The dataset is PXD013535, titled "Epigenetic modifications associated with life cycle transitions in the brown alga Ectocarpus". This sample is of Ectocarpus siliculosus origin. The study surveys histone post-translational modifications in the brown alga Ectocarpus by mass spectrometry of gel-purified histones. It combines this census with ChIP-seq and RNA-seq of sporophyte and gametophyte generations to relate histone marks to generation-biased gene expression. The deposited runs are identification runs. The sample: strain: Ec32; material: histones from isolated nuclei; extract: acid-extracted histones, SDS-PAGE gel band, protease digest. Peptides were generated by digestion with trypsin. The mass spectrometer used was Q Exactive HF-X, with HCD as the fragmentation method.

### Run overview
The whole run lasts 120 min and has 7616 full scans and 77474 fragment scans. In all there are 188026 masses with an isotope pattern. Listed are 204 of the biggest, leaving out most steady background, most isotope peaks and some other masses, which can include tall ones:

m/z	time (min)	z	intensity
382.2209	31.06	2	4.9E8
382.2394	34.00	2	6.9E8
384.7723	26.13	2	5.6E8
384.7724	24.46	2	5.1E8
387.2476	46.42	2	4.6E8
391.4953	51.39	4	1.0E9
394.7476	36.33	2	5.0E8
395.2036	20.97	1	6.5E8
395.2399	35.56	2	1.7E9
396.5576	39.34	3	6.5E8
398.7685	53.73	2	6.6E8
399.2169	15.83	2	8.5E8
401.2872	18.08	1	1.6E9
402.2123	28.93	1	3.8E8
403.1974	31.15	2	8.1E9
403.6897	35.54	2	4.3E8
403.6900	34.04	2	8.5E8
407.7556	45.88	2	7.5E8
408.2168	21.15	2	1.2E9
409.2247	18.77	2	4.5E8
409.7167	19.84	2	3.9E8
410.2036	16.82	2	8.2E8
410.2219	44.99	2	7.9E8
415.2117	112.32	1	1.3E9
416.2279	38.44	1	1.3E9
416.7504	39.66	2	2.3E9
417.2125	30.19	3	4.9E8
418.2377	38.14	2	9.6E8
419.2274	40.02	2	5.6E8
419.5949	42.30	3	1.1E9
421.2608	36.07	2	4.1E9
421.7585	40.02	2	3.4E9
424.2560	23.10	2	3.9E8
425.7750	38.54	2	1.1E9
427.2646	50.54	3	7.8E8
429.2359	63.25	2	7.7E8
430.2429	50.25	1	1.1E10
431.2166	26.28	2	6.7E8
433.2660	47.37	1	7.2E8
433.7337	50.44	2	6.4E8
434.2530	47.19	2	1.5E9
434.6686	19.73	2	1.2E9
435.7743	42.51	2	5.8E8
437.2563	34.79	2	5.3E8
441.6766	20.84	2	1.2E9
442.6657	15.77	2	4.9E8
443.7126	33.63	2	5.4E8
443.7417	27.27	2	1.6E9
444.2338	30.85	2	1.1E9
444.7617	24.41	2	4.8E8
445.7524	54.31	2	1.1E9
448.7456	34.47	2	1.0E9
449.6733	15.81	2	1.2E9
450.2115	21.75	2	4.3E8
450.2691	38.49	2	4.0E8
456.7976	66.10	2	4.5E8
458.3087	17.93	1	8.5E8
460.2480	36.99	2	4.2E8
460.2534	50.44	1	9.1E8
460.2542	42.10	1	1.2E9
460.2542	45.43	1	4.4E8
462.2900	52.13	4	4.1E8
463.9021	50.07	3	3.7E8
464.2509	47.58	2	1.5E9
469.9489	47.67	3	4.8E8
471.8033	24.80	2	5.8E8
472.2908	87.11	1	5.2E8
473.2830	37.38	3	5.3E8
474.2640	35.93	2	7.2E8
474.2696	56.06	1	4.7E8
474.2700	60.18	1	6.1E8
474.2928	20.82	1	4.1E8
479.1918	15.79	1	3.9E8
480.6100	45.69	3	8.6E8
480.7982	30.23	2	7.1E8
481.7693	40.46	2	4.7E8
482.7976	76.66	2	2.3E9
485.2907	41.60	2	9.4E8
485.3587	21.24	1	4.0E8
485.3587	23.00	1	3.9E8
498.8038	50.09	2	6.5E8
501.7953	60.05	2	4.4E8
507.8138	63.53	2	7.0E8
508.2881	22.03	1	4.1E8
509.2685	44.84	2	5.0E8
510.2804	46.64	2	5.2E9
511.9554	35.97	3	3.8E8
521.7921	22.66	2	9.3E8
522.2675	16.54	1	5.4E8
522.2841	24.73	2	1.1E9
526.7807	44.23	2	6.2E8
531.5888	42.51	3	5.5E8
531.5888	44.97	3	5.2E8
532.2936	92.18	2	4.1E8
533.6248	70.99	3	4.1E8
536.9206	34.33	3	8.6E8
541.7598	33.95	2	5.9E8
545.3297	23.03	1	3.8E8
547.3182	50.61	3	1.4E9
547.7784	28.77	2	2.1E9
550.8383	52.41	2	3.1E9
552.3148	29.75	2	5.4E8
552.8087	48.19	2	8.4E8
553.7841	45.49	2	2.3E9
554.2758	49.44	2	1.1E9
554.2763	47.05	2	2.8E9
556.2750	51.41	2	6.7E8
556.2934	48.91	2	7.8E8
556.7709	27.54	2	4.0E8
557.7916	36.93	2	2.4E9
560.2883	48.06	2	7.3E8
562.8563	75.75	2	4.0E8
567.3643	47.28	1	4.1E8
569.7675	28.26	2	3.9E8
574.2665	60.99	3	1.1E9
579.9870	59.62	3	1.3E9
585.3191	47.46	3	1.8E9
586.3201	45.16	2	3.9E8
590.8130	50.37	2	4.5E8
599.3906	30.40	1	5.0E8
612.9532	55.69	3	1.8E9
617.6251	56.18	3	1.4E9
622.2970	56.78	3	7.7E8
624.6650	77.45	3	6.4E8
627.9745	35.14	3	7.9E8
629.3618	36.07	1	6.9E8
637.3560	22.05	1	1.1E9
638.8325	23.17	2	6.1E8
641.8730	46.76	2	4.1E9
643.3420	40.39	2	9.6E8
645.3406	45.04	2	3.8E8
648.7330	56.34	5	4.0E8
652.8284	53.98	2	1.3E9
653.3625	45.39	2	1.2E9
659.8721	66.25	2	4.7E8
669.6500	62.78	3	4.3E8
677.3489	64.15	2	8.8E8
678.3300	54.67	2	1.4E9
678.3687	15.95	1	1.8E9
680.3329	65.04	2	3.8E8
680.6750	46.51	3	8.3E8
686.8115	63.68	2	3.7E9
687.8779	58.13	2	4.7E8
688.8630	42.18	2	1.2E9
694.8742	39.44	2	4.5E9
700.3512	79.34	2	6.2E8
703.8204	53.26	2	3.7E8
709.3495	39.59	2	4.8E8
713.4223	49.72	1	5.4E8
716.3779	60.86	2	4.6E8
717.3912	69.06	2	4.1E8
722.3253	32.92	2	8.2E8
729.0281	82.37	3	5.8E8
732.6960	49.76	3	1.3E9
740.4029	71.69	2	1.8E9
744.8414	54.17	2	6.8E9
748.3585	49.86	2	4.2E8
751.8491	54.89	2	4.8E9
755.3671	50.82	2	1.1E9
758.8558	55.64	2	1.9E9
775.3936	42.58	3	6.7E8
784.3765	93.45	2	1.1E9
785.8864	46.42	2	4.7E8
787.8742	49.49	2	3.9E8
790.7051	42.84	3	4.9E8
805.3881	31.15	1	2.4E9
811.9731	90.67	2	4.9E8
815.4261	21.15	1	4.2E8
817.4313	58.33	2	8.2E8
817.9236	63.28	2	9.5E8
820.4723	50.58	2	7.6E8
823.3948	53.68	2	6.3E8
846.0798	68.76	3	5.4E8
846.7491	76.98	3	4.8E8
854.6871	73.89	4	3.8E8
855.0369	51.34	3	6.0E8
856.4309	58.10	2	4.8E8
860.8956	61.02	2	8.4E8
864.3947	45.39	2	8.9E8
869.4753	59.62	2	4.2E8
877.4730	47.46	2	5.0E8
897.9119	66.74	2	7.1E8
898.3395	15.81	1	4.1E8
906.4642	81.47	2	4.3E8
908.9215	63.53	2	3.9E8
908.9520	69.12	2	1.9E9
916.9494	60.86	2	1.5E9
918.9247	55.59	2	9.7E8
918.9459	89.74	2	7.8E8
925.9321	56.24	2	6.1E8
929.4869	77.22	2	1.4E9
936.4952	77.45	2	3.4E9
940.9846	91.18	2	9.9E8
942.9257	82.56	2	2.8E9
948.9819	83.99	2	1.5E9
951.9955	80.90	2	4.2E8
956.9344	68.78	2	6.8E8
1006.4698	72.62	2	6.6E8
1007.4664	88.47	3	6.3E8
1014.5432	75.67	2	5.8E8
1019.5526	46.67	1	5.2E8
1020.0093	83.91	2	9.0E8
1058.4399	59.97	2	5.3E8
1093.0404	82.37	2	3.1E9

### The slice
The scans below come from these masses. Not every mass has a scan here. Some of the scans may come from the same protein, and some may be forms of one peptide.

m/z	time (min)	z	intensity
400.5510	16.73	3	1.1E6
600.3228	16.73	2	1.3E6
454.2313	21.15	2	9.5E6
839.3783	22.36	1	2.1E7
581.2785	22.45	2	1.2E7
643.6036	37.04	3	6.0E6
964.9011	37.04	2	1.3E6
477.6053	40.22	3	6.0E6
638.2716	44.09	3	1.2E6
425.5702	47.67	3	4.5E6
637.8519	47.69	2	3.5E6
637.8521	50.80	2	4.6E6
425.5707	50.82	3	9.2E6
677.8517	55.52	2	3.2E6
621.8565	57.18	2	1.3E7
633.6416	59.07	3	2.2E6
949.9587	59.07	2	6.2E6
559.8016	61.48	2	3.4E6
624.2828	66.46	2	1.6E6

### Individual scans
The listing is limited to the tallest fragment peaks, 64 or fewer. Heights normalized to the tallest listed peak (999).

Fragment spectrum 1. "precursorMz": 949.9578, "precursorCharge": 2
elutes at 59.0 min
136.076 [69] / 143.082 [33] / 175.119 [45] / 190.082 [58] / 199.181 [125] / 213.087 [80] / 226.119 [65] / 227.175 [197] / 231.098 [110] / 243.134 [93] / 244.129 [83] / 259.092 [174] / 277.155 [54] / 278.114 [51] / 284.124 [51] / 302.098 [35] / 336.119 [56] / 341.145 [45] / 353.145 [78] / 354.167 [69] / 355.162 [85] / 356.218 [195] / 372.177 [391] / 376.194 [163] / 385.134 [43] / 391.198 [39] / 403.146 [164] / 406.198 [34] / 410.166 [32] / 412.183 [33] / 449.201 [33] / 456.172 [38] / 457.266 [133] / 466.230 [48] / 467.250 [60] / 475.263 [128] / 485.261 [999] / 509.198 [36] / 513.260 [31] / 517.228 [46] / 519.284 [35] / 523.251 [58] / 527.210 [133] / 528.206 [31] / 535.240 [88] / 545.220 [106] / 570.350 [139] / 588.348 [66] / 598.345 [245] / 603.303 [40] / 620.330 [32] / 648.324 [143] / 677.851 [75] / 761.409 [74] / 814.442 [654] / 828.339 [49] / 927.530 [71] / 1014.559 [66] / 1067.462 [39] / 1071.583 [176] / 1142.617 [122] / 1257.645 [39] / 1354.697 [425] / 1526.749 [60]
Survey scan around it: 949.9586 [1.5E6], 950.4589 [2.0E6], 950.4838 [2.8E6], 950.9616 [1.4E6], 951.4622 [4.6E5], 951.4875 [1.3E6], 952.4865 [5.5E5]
Hits: {"AATEGDPDAGSIPEIVSNR": "near certain, 99%"}
Ions assigned:
143.082 → b2
175.119 → y1
226.119 → b3-H2O
244.129 → b3
284.124 → internal-PDA
302.098 → internal-EGD
341.145 → internal-PDAG
355.162 → b4-H2O
376.194 → y3
385.134 → internal-GDPD
403.146 → internal-TEGD
412.183 → b5-H2O
475.263 → y4
517.228 → a6
527.210 → b6-H2O
545.220 → b6
588.348 → y5
677.851 → y13²⁺
814.442 → y7
828.339 → b9
927.530 → y8
1014.559 → y9
1067.462 → b12-H2O
1071.583 → y10
1142.617 → y11
1257.645 → y12
1354.697 → y13
1526.749 → y15

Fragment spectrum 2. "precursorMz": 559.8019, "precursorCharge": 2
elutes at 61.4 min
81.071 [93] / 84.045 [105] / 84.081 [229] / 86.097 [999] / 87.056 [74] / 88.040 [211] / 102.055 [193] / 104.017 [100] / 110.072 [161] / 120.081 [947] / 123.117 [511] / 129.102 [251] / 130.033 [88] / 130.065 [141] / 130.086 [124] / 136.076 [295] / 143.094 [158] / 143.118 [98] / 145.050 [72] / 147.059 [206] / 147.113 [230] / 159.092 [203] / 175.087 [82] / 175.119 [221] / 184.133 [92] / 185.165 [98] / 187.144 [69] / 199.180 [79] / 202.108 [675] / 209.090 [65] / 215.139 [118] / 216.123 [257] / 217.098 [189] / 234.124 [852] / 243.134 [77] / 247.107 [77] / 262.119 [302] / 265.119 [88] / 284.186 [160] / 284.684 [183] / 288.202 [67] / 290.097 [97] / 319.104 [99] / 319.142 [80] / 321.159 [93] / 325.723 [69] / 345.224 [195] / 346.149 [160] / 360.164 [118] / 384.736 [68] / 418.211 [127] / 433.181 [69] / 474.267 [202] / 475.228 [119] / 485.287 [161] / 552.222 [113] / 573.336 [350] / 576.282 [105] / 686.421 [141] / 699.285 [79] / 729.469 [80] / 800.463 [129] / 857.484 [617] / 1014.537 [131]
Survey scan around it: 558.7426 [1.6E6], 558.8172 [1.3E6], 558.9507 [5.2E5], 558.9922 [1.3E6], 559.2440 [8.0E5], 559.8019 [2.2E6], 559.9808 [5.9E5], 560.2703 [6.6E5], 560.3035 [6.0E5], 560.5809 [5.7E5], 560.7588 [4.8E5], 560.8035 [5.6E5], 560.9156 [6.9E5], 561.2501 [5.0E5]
Hits: {"NFGNIVEGLR": "near certain, 99%"}
Ions assigned:
84.045 → immonium E-H2O
86.097 → immonium L/I
87.056 → a1
102.055 → immonium E
120.081 → immonium F
175.119 → y1
234.124 → a2
262.119 → b2
288.202 → y2
319.142 → b3
345.224 → y3
433.181 → b4
474.267 → y4
573.336 → y5
686.421 → y6
800.463 → y7
857.484 → y8

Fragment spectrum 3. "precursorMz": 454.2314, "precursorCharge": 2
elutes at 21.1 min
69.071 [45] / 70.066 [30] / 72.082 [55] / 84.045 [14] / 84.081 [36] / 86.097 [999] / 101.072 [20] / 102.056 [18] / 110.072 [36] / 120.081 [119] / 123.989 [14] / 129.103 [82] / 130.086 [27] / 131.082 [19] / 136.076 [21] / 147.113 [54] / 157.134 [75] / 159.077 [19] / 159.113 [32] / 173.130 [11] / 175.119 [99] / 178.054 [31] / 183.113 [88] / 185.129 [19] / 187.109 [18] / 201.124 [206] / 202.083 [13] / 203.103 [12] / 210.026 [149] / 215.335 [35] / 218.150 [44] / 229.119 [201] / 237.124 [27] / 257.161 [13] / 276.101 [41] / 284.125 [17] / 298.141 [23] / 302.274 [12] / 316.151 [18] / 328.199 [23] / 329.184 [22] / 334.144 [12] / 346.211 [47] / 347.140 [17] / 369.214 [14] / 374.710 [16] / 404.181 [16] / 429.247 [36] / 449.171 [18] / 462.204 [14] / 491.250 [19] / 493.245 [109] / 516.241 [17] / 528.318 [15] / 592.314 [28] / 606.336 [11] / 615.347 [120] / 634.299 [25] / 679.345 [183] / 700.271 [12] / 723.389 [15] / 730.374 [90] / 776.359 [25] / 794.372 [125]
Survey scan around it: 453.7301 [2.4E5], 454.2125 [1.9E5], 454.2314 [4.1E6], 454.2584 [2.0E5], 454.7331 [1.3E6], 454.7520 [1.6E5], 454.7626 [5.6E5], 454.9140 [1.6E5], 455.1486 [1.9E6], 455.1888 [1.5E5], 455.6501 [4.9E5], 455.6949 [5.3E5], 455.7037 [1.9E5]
Hits: {"IDSVM(ox)QAK": "near certain, 99%"}
Ions assigned:
72.082 → immonium V
84.045 → immonium Q-NH3
84.081 → immonium K-NH3
86.097 → immonium L/I
101.072 → immonium Q
129.103 → y1-H2O
130.086 → y1-NH3
147.113 → y1
159.113 → internal-SV-CO
187.109 → internal-SV
201.124 → a2
218.150 → y2
229.119 → b2
276.101 → internal-M(ox)Q
298.141 → b3-H2O
316.151 → b3
328.199 → y3-H2O
329.184 → y3-NH3
334.144 → internal-SVM(ox)
346.211 → y3
347.140 → internal-M(ox)QA
429.247 → y4-CH4SO
449.171 → internal-DSVM(ox)
462.204 → internal-SVM(ox)Q
493.245 → y4
528.318 → y5-CH4SO
592.314 → y5
615.347 → y6-CH4SO
679.345 → y6
730.374 → y7-CH4SO
776.359 → y7-H2O
794.372 → y7

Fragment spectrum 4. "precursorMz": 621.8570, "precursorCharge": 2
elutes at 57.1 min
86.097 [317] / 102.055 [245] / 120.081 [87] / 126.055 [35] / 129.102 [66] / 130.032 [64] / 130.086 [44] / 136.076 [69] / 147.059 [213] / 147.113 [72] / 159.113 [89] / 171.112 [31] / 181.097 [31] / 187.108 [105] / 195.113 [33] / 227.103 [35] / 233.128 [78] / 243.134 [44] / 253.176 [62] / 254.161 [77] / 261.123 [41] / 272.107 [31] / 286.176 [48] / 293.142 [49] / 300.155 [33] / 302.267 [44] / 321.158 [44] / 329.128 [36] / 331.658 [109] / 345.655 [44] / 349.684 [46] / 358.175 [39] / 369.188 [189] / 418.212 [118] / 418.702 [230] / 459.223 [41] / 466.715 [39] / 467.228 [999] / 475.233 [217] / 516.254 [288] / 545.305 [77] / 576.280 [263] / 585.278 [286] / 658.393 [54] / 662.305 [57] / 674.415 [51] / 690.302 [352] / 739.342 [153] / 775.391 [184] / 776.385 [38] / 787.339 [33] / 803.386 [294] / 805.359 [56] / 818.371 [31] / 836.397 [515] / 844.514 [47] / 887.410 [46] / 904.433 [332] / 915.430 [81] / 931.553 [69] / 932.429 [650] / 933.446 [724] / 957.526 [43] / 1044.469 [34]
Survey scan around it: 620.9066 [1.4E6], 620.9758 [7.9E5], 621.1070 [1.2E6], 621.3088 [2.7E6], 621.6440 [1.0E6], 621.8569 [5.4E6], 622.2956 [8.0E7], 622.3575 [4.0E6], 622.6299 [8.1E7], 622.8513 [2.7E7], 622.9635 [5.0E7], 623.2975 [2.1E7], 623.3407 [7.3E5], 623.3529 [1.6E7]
Hits: {"SVVAEVLGAQAAK": "very likely, 90%"}
Ions assigned:
86.097 → immonium L/I
102.055 → immonium E
129.102 → y1-H2O
130.086 → y1-NH3
147.113 → y1
159.113 → a2
187.108 → b2
286.176 → b3
545.305 → y6
658.393 → y7

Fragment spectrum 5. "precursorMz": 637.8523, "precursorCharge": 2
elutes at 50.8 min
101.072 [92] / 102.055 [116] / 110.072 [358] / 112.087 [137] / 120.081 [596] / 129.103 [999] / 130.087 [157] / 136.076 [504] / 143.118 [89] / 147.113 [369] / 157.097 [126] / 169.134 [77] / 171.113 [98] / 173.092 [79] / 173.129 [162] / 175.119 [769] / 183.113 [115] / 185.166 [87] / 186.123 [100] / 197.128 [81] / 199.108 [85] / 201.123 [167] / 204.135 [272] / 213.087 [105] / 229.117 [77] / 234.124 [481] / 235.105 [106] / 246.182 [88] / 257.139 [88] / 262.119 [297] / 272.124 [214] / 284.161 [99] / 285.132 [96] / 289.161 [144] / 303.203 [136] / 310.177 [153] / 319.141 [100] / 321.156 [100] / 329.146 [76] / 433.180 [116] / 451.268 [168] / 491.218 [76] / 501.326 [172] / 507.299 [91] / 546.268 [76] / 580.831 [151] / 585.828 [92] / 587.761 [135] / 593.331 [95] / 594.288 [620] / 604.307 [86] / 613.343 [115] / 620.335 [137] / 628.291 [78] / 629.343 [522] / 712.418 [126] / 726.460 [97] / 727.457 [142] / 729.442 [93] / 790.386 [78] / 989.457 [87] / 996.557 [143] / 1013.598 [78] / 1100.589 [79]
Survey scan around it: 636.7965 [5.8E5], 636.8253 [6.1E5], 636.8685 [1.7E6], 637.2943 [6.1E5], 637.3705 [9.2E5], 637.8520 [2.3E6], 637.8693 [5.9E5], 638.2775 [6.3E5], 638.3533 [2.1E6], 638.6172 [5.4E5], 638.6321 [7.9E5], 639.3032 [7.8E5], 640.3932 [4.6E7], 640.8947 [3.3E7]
Against scan 2, the neutral mass is about 156.10 Da heavier. Recurring here: that scan's b2, b3, b4 and y1. Shifted by that mass: that scan's y3 to 501.326 (y4 here), y5 to 729.442 (y6 here), y8 to 1013.598 (y9 here).
Hits: {"NFGNIVEGLRR": "near certain, 99%"}
Ions assigned:
102.055 → immonium E
112.087 → immonium R-NH3
120.081 → immonium F
175.119 → y1
234.124 → a2
262.119 → b2
319.141 → b3
433.180 → b4
501.326 → y4
507.299 → y9²⁺
546.268 → b5
580.831 → y10²⁺
613.343 → y5-NH3
629.343 → parent-NH3²⁺
712.418 → y6-NH3
729.442 → y6
996.557 → y9-NH3
1013.598 → y9
1100.589 → b10

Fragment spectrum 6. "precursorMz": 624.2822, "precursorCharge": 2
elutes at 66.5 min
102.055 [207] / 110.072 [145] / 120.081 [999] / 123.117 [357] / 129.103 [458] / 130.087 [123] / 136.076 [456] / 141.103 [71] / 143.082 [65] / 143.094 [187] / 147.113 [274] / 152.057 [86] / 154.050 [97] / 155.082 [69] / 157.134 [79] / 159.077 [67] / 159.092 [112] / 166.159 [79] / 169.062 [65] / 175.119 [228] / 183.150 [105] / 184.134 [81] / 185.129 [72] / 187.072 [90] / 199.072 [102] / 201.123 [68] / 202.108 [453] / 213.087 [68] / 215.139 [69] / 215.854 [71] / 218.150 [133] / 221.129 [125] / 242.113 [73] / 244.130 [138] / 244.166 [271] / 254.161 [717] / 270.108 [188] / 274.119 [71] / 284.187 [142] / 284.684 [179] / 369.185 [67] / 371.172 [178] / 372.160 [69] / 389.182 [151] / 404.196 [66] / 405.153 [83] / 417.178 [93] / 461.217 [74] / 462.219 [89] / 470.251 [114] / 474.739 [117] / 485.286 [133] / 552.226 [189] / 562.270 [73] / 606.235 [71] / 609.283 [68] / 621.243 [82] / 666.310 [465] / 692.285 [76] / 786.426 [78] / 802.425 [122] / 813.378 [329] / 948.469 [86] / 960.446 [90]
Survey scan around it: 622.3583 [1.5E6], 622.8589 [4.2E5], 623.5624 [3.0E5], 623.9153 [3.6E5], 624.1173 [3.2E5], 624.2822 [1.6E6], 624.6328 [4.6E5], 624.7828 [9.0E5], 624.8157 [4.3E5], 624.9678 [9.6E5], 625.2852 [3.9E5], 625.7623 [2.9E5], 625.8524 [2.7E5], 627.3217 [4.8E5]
Hits: {"EGTFFGFDEAK": "near certain, 99%"}
Ions assigned:
102.055 → a1
120.081 → immonium F
129.103 → y1-H2O
130.087 → y1-NH3
147.113 → y1
159.077 → a2
169.062 → b2-H2O
187.072 → b2
201.123 → y2-NH3
218.150 → y2
270.108 → b3-H2O
417.178 → b4-H2O
462.219 → y4
609.283 → y5
666.310 → y6
813.378 → y7
960.446 → y8

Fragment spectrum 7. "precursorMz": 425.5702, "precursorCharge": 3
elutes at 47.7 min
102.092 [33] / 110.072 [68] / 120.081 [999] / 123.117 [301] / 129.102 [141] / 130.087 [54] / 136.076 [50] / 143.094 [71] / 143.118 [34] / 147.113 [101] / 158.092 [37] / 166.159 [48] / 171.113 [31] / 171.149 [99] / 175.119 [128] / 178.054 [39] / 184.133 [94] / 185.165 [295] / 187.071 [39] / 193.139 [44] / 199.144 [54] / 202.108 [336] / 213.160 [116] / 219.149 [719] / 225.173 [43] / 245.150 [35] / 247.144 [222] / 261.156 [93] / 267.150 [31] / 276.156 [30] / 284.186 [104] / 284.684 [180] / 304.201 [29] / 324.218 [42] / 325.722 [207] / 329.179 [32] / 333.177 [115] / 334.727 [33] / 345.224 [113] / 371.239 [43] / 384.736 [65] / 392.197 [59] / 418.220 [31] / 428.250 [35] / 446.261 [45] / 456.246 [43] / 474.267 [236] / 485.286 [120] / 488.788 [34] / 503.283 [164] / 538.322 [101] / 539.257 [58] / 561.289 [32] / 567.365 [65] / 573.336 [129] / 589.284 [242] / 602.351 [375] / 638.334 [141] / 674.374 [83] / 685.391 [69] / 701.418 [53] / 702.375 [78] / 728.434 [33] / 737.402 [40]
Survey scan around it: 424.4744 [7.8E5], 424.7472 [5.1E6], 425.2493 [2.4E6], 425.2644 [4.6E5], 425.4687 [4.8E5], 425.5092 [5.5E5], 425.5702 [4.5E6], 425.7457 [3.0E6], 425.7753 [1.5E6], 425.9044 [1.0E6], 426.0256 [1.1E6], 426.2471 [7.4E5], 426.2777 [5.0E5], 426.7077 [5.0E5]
Against scan 2, the neutral mass is about 156.10 Da heavier. Recurring here: that scan's y1, y3, y4 and y5. Moved by the same mass: that scan's b2 to 418.220 (b3 here), b4 to 589.284 (b5 here).
Hits: {"RNFGNIVEGLR": "near certain, 99%"}
Ions assigned:
120.081 → immonium F
158.092 → y1-NH3
175.119 → y1
345.224 → y3
418.220 → b3
456.246 → internal-NIVE
474.267 → y4
561.289 → a5
573.336 → y5
589.284 → b5
674.374 → a6
702.375 → b6

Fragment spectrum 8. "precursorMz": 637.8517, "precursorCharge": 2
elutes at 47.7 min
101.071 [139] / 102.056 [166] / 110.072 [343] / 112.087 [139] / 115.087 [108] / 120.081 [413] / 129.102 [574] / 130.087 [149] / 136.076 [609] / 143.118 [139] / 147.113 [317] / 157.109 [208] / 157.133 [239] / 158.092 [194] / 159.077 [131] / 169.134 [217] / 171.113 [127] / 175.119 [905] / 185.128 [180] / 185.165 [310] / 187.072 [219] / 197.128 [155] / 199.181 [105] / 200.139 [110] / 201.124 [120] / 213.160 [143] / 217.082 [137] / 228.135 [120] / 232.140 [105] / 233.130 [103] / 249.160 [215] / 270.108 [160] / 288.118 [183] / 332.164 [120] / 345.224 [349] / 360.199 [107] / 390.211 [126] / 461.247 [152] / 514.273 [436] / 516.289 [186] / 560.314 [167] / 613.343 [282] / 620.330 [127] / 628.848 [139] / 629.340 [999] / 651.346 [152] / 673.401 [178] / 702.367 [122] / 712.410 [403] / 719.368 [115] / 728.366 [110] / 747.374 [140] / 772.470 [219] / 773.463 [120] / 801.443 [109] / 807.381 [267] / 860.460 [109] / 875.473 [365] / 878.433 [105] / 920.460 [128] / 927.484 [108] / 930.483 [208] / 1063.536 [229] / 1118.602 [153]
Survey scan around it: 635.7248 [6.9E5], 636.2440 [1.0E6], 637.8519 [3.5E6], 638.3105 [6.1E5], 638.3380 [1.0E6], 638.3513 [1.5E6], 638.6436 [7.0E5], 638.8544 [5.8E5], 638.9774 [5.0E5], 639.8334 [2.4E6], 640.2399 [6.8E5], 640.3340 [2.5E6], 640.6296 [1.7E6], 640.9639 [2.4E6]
The same neutral mass as scan 7, at another charge and at about the same time. Recurring here: that scan's b6, y1 and y3.
Hits: {"RNFGNIVEGLR": "near certain, 99%"}
Ions assigned:
102.056 → immonium E
112.087 → immonium R-NH3
120.081 → immonium F
157.109 → y1-H2O
158.092 → y1-NH3
175.119 → y1
345.224 → y3
628.848 → parent-H2O²⁺
629.340 → parent-NH3²⁺
702.367 → b6
801.443 → b7
930.483 → b8
1118.602 → y10

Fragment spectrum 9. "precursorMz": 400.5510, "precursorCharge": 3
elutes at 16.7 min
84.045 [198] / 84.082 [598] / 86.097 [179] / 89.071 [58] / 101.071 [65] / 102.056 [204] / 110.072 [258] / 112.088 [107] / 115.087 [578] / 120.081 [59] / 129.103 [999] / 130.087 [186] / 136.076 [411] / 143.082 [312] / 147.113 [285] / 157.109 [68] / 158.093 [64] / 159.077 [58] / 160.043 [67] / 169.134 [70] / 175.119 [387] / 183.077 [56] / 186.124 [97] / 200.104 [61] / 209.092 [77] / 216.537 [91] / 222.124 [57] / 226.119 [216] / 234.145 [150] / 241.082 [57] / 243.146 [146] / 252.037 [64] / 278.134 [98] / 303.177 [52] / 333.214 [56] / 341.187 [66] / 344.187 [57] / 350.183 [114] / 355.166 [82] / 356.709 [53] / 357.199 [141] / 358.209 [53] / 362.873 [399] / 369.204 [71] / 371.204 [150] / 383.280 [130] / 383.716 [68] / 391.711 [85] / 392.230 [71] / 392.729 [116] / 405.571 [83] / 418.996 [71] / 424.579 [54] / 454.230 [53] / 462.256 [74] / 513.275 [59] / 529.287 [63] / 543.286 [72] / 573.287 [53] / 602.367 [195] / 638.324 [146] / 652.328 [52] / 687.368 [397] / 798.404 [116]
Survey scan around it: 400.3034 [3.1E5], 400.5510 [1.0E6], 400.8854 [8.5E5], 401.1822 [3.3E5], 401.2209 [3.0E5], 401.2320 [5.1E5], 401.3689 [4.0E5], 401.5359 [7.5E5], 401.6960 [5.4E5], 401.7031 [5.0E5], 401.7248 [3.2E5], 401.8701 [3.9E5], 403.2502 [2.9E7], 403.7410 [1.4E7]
Hits: {"AANKQPQEVSK": "near certain, 99%"}
Ions assigned:
84.045 → immonium E-H2O
84.082 → immonium K-NH3
101.071 → immonium Q
102.056 → immonium E
115.087 → a2
129.103 → y1-H2O
130.087 → y1-NH3
143.082 → b2
147.113 → y1
234.145 → y2
333.214 → y3
344.187 → y6²⁺
371.204 → internal-NKQ
454.230 → internal-PQEV
462.256 → y4
513.275 → b5
529.287 → y9²⁺
573.287 → y5-NH3
687.368 → y6
798.404 → y7-NH3

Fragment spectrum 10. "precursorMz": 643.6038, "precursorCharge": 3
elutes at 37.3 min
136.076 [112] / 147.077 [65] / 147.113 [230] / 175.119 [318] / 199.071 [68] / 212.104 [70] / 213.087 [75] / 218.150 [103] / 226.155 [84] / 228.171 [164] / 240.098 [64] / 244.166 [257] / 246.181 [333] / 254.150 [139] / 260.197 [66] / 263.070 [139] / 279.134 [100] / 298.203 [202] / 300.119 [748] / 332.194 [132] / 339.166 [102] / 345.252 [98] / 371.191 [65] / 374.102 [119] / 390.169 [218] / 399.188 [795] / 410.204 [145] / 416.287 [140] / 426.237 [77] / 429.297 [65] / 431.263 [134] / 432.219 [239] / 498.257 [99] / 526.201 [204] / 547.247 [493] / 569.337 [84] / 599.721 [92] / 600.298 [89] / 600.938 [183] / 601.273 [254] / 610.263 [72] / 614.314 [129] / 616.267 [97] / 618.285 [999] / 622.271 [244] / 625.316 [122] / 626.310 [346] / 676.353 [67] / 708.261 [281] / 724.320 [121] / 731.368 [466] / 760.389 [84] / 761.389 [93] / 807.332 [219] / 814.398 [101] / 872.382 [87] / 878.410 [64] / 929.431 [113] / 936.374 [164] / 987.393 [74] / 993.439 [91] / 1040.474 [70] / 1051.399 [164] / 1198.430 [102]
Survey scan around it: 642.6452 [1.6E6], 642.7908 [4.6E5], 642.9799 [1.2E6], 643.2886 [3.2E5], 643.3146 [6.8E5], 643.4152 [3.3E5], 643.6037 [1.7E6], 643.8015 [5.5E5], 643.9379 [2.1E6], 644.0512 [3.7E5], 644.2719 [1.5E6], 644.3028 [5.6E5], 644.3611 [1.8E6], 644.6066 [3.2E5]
Hits: {"SSDRM(ox)DVEDM(ox)LADQER": "near certain, 99%"}
Ions assigned:
147.077 → a2
175.119 → y1
432.219 → y3
526.201 → b9²⁺
547.247 → y4
599.721 → b10²⁺
618.285 → y5
622.271 → parent-CH4SO³⁺
708.261 → b6
731.368 → y6
807.332 → b7
878.410 → y7
929.431 → y8-CH4SO
936.374 → b8
993.439 → y8
1051.399 → b9
1198.430 → b10

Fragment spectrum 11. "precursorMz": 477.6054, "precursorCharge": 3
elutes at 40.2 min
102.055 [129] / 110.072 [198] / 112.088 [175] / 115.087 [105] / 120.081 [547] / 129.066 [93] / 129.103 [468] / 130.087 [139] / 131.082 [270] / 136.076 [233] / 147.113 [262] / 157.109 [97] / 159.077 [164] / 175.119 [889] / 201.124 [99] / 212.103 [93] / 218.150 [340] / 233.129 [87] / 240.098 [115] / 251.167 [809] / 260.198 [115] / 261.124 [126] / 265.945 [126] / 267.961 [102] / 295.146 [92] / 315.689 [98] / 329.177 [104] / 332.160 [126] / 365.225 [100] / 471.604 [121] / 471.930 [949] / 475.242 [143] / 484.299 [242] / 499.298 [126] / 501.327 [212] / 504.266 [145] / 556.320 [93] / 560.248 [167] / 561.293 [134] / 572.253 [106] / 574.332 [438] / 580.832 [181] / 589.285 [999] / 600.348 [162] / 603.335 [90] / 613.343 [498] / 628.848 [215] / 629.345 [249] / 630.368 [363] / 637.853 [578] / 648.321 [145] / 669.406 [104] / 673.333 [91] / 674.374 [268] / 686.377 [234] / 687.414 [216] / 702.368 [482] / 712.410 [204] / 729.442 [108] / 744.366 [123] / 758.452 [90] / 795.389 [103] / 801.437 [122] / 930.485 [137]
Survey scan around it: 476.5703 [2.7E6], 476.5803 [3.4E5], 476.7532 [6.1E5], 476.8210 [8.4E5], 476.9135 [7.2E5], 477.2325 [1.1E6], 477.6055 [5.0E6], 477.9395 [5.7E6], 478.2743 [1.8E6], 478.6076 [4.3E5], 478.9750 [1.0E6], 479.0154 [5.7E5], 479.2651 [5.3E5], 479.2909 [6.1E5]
Compared with scan 5, this peptide measures about 156.10 Da heavier. Recurring here: scan 5's y1, y4, y6 and y10²⁺. Shifted by that mass: that scan's b3 to 475.242 (b4 here), b4 to 589.285 (b5 here), b5 to 702.368 (b6 here).
Hits: {"RNFGNIVEGLRR": "near certain, 99%"}
Ions assigned:
102.055 → immonium E
112.088 → immonium R-NH3
120.081 → immonium F
157.109 → y1-H2O
175.119 → y1
251.167 → y4²⁺
295.146 → b5²⁺
315.689 → y5²⁺
365.225 → y6²⁺
471.604 → parent-H2O³⁺
471.930 → parent-NH3³⁺
475.242 → b4
484.299 → y4-NH3
501.327 → y4
561.293 → a5
572.253 → b5-NH3
580.832 → y10²⁺
589.285 → b5
613.343 → y5-NH3
628.848 → b11²⁺
629.345 → y11-NH3²⁺
630.368 → y5
637.853 → y11²⁺
674.374 → a6
702.368 → b6
712.410 → y6-NH3
729.442 → y6
801.437 → b7
930.485 → b8

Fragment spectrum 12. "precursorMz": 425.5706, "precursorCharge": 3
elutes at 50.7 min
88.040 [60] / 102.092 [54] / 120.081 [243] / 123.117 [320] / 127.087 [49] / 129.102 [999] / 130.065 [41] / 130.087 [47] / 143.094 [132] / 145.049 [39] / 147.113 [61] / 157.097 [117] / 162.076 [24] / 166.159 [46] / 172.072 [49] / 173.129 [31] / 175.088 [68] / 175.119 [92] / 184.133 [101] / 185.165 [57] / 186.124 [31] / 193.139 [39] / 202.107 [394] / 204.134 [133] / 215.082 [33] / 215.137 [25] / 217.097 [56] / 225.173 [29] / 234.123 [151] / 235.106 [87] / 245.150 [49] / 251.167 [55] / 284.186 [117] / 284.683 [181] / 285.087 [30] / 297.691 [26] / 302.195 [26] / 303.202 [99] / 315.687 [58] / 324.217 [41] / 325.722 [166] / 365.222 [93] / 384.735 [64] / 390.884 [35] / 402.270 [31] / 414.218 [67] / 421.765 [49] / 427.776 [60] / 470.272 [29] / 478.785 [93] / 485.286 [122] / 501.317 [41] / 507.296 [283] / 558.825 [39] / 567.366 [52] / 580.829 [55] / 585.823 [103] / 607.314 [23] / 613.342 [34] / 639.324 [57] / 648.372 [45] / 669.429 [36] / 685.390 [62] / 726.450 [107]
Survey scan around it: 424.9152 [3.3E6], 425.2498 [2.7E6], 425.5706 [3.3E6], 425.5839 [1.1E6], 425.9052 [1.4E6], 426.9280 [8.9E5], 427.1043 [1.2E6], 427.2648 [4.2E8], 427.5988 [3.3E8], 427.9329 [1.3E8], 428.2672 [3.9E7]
Same neutral mass as scan 5, at another charge and at about the same time. Recurring here: scan 5's y1, y9²⁺ and y10²⁺.
Hits: {"NFGNIVEGLRR": "near certain, 99%"}
Ions assigned:
120.081 → immonium F
175.119 → y1
234.123 → a2
251.167 → y4²⁺
315.687 → y5²⁺
365.222 → y6²⁺
421.765 → y7²⁺
470.272 → y8-NH3²⁺
478.785 → y8²⁺
507.296 → y9²⁺
580.829 → y10²⁺
613.342 → y5-NH3
Further peaks fit a co-eluting peptide: GVDFKGPGLVVGK, 3+, precursor 424.92. Ions: y1 147.113, b2 157.097, y2 204.134, y3 303.202, y4 402.270, y7 669.429, y8 726.450

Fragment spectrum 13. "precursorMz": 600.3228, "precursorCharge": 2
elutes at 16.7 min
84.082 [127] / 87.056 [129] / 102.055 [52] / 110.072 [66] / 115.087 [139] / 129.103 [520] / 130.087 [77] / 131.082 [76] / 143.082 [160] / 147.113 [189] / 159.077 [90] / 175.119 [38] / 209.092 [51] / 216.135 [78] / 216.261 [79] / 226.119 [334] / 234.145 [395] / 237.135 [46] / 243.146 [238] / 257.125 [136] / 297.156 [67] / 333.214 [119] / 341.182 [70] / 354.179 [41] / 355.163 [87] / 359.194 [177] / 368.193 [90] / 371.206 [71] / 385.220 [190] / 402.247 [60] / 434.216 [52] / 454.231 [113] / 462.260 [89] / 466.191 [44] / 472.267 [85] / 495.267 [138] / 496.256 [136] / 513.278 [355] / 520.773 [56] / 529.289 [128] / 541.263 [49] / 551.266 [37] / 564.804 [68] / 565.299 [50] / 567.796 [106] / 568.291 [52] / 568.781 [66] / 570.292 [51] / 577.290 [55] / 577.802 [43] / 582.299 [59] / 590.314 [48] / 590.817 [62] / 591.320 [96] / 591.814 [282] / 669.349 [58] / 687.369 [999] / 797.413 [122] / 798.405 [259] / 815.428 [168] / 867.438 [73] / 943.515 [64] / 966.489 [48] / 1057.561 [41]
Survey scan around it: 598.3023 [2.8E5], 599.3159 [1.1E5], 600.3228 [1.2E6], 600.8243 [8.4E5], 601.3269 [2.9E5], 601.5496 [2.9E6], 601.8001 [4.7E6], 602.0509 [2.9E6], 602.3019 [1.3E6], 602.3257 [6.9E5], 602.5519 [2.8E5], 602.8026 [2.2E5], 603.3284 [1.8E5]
Same neutral mass as scan 9, at another charge and at about the same time. The peaks in common include scan 9's b2, b5, y1, y2, y3, y4, y6 and y9²⁺.
Hits: {"AANKQPQEVSK": "near certain, 99%"}
Ions assigned:
84.082 → immonium K-NH3
87.056 → immonium N
102.055 → immonium E
115.087 → a2
129.103 → y1-H2O
130.087 → y1-NH3
143.082 → b2
147.113 → y1
216.135 → y2-H2O
226.119 → internal-QP
234.145 → y2
243.146 → internal-NK
257.125 → b3
297.156 → b6-NH3²⁺
333.214 → y3
354.179 → internal-QPQ
355.163 → internal-PQE
368.193 → b4-NH3
371.206 → internal-NKQ
385.220 → b4
434.216 → b8²⁺
454.231 → internal-PQEV
462.260 → y4
472.267 → y8²⁺
495.267 → b5-H2O
496.256 → b5-NH3
513.278 → b5
520.773 → y9-NH3²⁺
529.289 → y9²⁺
541.263 → internal-PQEVS
564.804 → y10²⁺
590.314 → y5
591.320 → parent-H2O²⁺
591.814 → parent-NH3²⁺
669.349 → y6-H2O
687.369 → y6
797.413 → y7-H2O
798.405 → y7-NH3
815.428 → y7
867.438 → b8
943.515 → y8
966.489 → b9
1057.561 → y9

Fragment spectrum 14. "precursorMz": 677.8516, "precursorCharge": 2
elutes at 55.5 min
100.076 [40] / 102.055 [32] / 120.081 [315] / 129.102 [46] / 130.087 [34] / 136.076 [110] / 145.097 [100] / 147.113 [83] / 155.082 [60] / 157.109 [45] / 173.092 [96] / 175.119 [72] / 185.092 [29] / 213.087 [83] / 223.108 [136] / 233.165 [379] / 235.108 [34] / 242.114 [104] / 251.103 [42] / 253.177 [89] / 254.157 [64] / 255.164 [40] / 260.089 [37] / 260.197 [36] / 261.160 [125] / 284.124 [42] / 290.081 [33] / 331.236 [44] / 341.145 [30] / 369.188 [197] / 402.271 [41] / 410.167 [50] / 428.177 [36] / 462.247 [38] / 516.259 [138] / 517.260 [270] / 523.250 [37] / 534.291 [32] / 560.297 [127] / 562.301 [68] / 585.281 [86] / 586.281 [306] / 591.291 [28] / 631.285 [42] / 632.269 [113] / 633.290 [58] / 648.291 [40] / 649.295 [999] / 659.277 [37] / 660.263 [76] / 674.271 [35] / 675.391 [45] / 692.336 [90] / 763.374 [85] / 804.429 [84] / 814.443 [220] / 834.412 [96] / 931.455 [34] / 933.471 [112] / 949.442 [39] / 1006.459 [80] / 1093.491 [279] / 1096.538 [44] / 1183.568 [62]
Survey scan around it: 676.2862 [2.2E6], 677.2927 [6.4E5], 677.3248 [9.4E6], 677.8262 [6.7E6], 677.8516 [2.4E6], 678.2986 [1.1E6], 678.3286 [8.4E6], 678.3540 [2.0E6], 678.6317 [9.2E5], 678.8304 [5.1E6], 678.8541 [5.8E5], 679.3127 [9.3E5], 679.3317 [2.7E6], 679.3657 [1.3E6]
Relative to scan 1, this peptide measures about 544.21 Da lighter. The peaks in common include scan 1's y1 and y7. Shifted by that mass: scan 1's b9 to 284.124 (b3 here).
Hits: {"PDAGSIPEIVSNR": "likely, 80%", "other": "long shot, 20%"}
Ions assigned:
102.055 → immonium E
157.109 → y1-H2O
175.119 → y1
185.092 → a2
213.087 → b2
284.124 → b3
341.145 → b4
410.167 → b5-H2O
428.177 → b5
523.250 → b6-H2O
814.443 → y7

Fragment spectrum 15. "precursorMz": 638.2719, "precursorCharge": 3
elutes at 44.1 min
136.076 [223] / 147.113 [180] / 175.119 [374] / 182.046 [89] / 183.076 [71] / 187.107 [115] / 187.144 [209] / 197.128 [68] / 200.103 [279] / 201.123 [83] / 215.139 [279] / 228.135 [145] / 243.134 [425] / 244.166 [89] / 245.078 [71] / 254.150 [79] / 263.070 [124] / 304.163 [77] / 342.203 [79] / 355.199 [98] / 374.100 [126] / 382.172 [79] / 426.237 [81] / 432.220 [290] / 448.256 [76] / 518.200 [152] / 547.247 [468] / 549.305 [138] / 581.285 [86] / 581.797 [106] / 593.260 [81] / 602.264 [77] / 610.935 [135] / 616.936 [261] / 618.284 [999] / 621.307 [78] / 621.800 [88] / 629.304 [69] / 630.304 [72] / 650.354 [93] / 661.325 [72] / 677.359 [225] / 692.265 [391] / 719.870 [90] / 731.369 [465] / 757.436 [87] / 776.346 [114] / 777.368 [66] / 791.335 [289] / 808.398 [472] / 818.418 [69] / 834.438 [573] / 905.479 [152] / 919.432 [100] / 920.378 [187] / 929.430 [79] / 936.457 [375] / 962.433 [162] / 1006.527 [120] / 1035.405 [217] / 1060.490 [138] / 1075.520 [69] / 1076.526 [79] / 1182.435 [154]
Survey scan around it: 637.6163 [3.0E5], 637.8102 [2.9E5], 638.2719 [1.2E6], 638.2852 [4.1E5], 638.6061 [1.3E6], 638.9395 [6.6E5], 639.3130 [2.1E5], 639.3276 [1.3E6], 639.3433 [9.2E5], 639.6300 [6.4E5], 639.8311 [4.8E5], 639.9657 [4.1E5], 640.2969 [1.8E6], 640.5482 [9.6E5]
Compared with scan 10, the neutral mass is about 16.00 Da lighter. The peaks in common include that scan's y1, y3, y4, y5 and y6. Moved by the same mass: that scan's b6 to 692.265, b7 to 791.335, b8 to 920.378, b9 to 1035.405, b10 to 1182.435.
Hits: {"SSDRMDVEDM(ox)LADQER": "near certain, 99%"}
Ions assigned:
175.119 → y1
304.163 → y2
432.220 → y3
518.200 → internal-DRMD
547.247 → y4
602.264 → y10-H2O²⁺
616.936 → parent-CH4SO³⁺
618.284 → y5
692.265 → b6
731.369 → y6
791.335 → b7
920.378 → b8
929.430 → y8-CH4SO
1035.405 → b9
1182.435 → b10

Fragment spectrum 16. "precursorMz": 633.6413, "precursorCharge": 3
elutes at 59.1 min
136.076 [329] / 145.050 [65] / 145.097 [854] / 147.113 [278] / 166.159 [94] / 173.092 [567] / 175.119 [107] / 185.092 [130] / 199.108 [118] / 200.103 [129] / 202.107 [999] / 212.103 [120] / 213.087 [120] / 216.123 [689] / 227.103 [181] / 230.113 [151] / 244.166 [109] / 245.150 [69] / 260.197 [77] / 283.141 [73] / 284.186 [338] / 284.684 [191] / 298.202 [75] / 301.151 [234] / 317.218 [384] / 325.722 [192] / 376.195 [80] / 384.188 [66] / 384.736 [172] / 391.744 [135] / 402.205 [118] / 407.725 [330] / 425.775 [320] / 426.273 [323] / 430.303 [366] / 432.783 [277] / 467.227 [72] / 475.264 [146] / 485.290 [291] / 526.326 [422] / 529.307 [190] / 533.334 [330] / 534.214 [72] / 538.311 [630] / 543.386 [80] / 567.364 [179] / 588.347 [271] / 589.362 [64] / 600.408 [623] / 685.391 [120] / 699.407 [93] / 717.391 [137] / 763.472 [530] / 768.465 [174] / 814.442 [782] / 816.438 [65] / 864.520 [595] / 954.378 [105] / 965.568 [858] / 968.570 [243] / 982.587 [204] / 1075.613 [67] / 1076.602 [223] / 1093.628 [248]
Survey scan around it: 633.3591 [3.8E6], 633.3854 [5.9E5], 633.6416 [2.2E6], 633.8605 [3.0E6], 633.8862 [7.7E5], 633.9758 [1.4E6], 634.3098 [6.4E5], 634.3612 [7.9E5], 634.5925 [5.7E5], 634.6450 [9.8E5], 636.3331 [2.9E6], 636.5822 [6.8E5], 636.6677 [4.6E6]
Same neutral mass as scan 1, in a different charge state and at about the same time. Shared peaks include that scan's y1, y3, y4, y5 and y7.
Hits: {"AATEGDPDAGSIPEIVSNR": "very likely, 90%"}
Ions assigned:
175.119 → y1
376.195 → y3
407.725 → y7²⁺
475.264 → y4
588.347 → y5
717.391 → y6
814.442 → y7
954.378 → b11-H2O
Further peaks fit a co-eluting peptide: TAQTTYGILGIK, 2+, precursor 633.36. Ions: y1 147.113, b2 173.092, y2 260.197, b3 301.151, y3 317.218, y4 430.303, y5 543.386, y6 600.408, y7 763.472, y8 864.520, y9 965.568, y10 1093.628

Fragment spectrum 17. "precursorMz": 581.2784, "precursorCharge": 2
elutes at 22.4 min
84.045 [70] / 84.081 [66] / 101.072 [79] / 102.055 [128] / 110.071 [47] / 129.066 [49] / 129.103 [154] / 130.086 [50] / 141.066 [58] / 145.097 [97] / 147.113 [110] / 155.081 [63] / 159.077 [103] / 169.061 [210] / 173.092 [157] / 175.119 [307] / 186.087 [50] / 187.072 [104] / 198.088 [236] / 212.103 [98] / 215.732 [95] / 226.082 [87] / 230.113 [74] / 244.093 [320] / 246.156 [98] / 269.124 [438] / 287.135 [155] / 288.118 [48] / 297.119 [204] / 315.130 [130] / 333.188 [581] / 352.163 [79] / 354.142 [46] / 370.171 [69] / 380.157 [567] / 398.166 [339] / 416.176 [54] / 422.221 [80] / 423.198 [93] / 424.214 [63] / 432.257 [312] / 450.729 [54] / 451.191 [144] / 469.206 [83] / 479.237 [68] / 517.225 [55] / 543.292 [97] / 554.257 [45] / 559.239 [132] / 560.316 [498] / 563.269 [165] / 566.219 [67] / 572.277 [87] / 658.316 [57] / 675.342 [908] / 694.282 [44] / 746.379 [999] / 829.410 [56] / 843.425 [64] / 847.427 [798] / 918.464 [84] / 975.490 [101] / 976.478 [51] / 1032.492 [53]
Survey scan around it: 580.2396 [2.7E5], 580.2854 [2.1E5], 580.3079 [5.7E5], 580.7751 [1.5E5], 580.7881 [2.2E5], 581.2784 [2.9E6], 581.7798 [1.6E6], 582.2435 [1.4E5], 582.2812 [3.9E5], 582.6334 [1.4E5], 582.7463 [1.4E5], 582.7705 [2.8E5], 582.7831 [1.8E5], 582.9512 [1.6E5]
Hits: {"EGGATADQVSAR": "near certain, 99%"}
Ions assigned:
84.045 → immonium E-H2O
101.072 → immonium Q
102.055 → a1
129.066 → internal-GA
145.097 → internal-AT-CO
155.081 → internal-AT-H2O
159.077 → a2
169.061 → b2-H2O
173.092 → internal-AT
175.119 → y1
186.087 → internal-GGA
187.072 → b2
212.103 → internal-GAT-H2O
226.082 → b3-H2O
230.113 → internal-GAT
244.093 → b3
246.156 → y2
287.135 → a4
288.118 → internal-TAD
297.119 → b4-H2O
315.130 → b4
333.188 → y3
398.166 → b5-H2O
416.176 → b5
424.214 → y8²⁺
432.257 → y4
450.729 → y9-H2O²⁺
469.206 → b6-H2O
479.237 → y10-H2O²⁺
543.292 → y5-NH3
560.316 → y5
572.277 → parent-H2O²⁺
658.316 → y6-NH3
675.342 → y6
746.379 → y7
829.410 → y8-H2O
847.427 → y8
918.464 → y9
975.490 → y10

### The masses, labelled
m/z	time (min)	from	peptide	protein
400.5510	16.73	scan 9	AANKQPQEVSK	All0748 (D8LCB7)
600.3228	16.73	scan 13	AANKQPQEVSK	All0748 (D8LCB7)
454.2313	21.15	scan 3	IDSVM(ox)QAK	All0748 (D8LCB7)
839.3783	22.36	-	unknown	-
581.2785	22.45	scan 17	EGGATADQVSAR	All0748 (D8LCB7)
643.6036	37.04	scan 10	SSDRM(ox)DVEDM(ox)LADQER	All0748 (D8LCB7)
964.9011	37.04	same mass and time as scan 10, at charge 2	SSDRM(ox)DVEDM(ox)LADQER	All0748 (D8LCB7)
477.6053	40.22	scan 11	RNFGNIVEGLRR	All0748 (D8LCB7)
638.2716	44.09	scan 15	SSDRMDVEDM(ox)LADQER	All0748 (D8LCB7)
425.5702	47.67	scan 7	RNFGNIVEGLR	All0748 (D8LCB7)
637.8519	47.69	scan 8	RNFGNIVEGLR	All0748 (D8LCB7)
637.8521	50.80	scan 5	NFGNIVEGLRR	All0748 (D8LCB7)
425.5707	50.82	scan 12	NFGNIVEGLRR	All0748 (D8LCB7)
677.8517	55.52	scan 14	PDAGSIPEIVSNR (uncertain)	All0748 (D8LCB7), if the peptide is right
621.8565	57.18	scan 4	SVVAEVLGAQAAK	All0748 (D8LCB7)
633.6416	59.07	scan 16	AATEGDPDAGSIPEIVSNR	All0748 (D8LCB7)
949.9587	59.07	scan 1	AATEGDPDAGSIPEIVSNR	All0748 (D8LCB7)
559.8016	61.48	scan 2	NFGNIVEGLR	All0748 (D8LCB7)
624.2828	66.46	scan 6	EGTFFGFDEAK	All0748 (D8LCB7)

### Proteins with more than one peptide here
- Scans 1, 2, 3, 4, 5, 6, 7, 8, 9, 10, 11, 12, 13, 15, 16 and 17: 11 peptides of All0748 (Esi_0100_0070, D8LCB7). These scans cover residues 112-147, 168-194 and 262-300 of its 323 residues. Scan 14 may belong here too.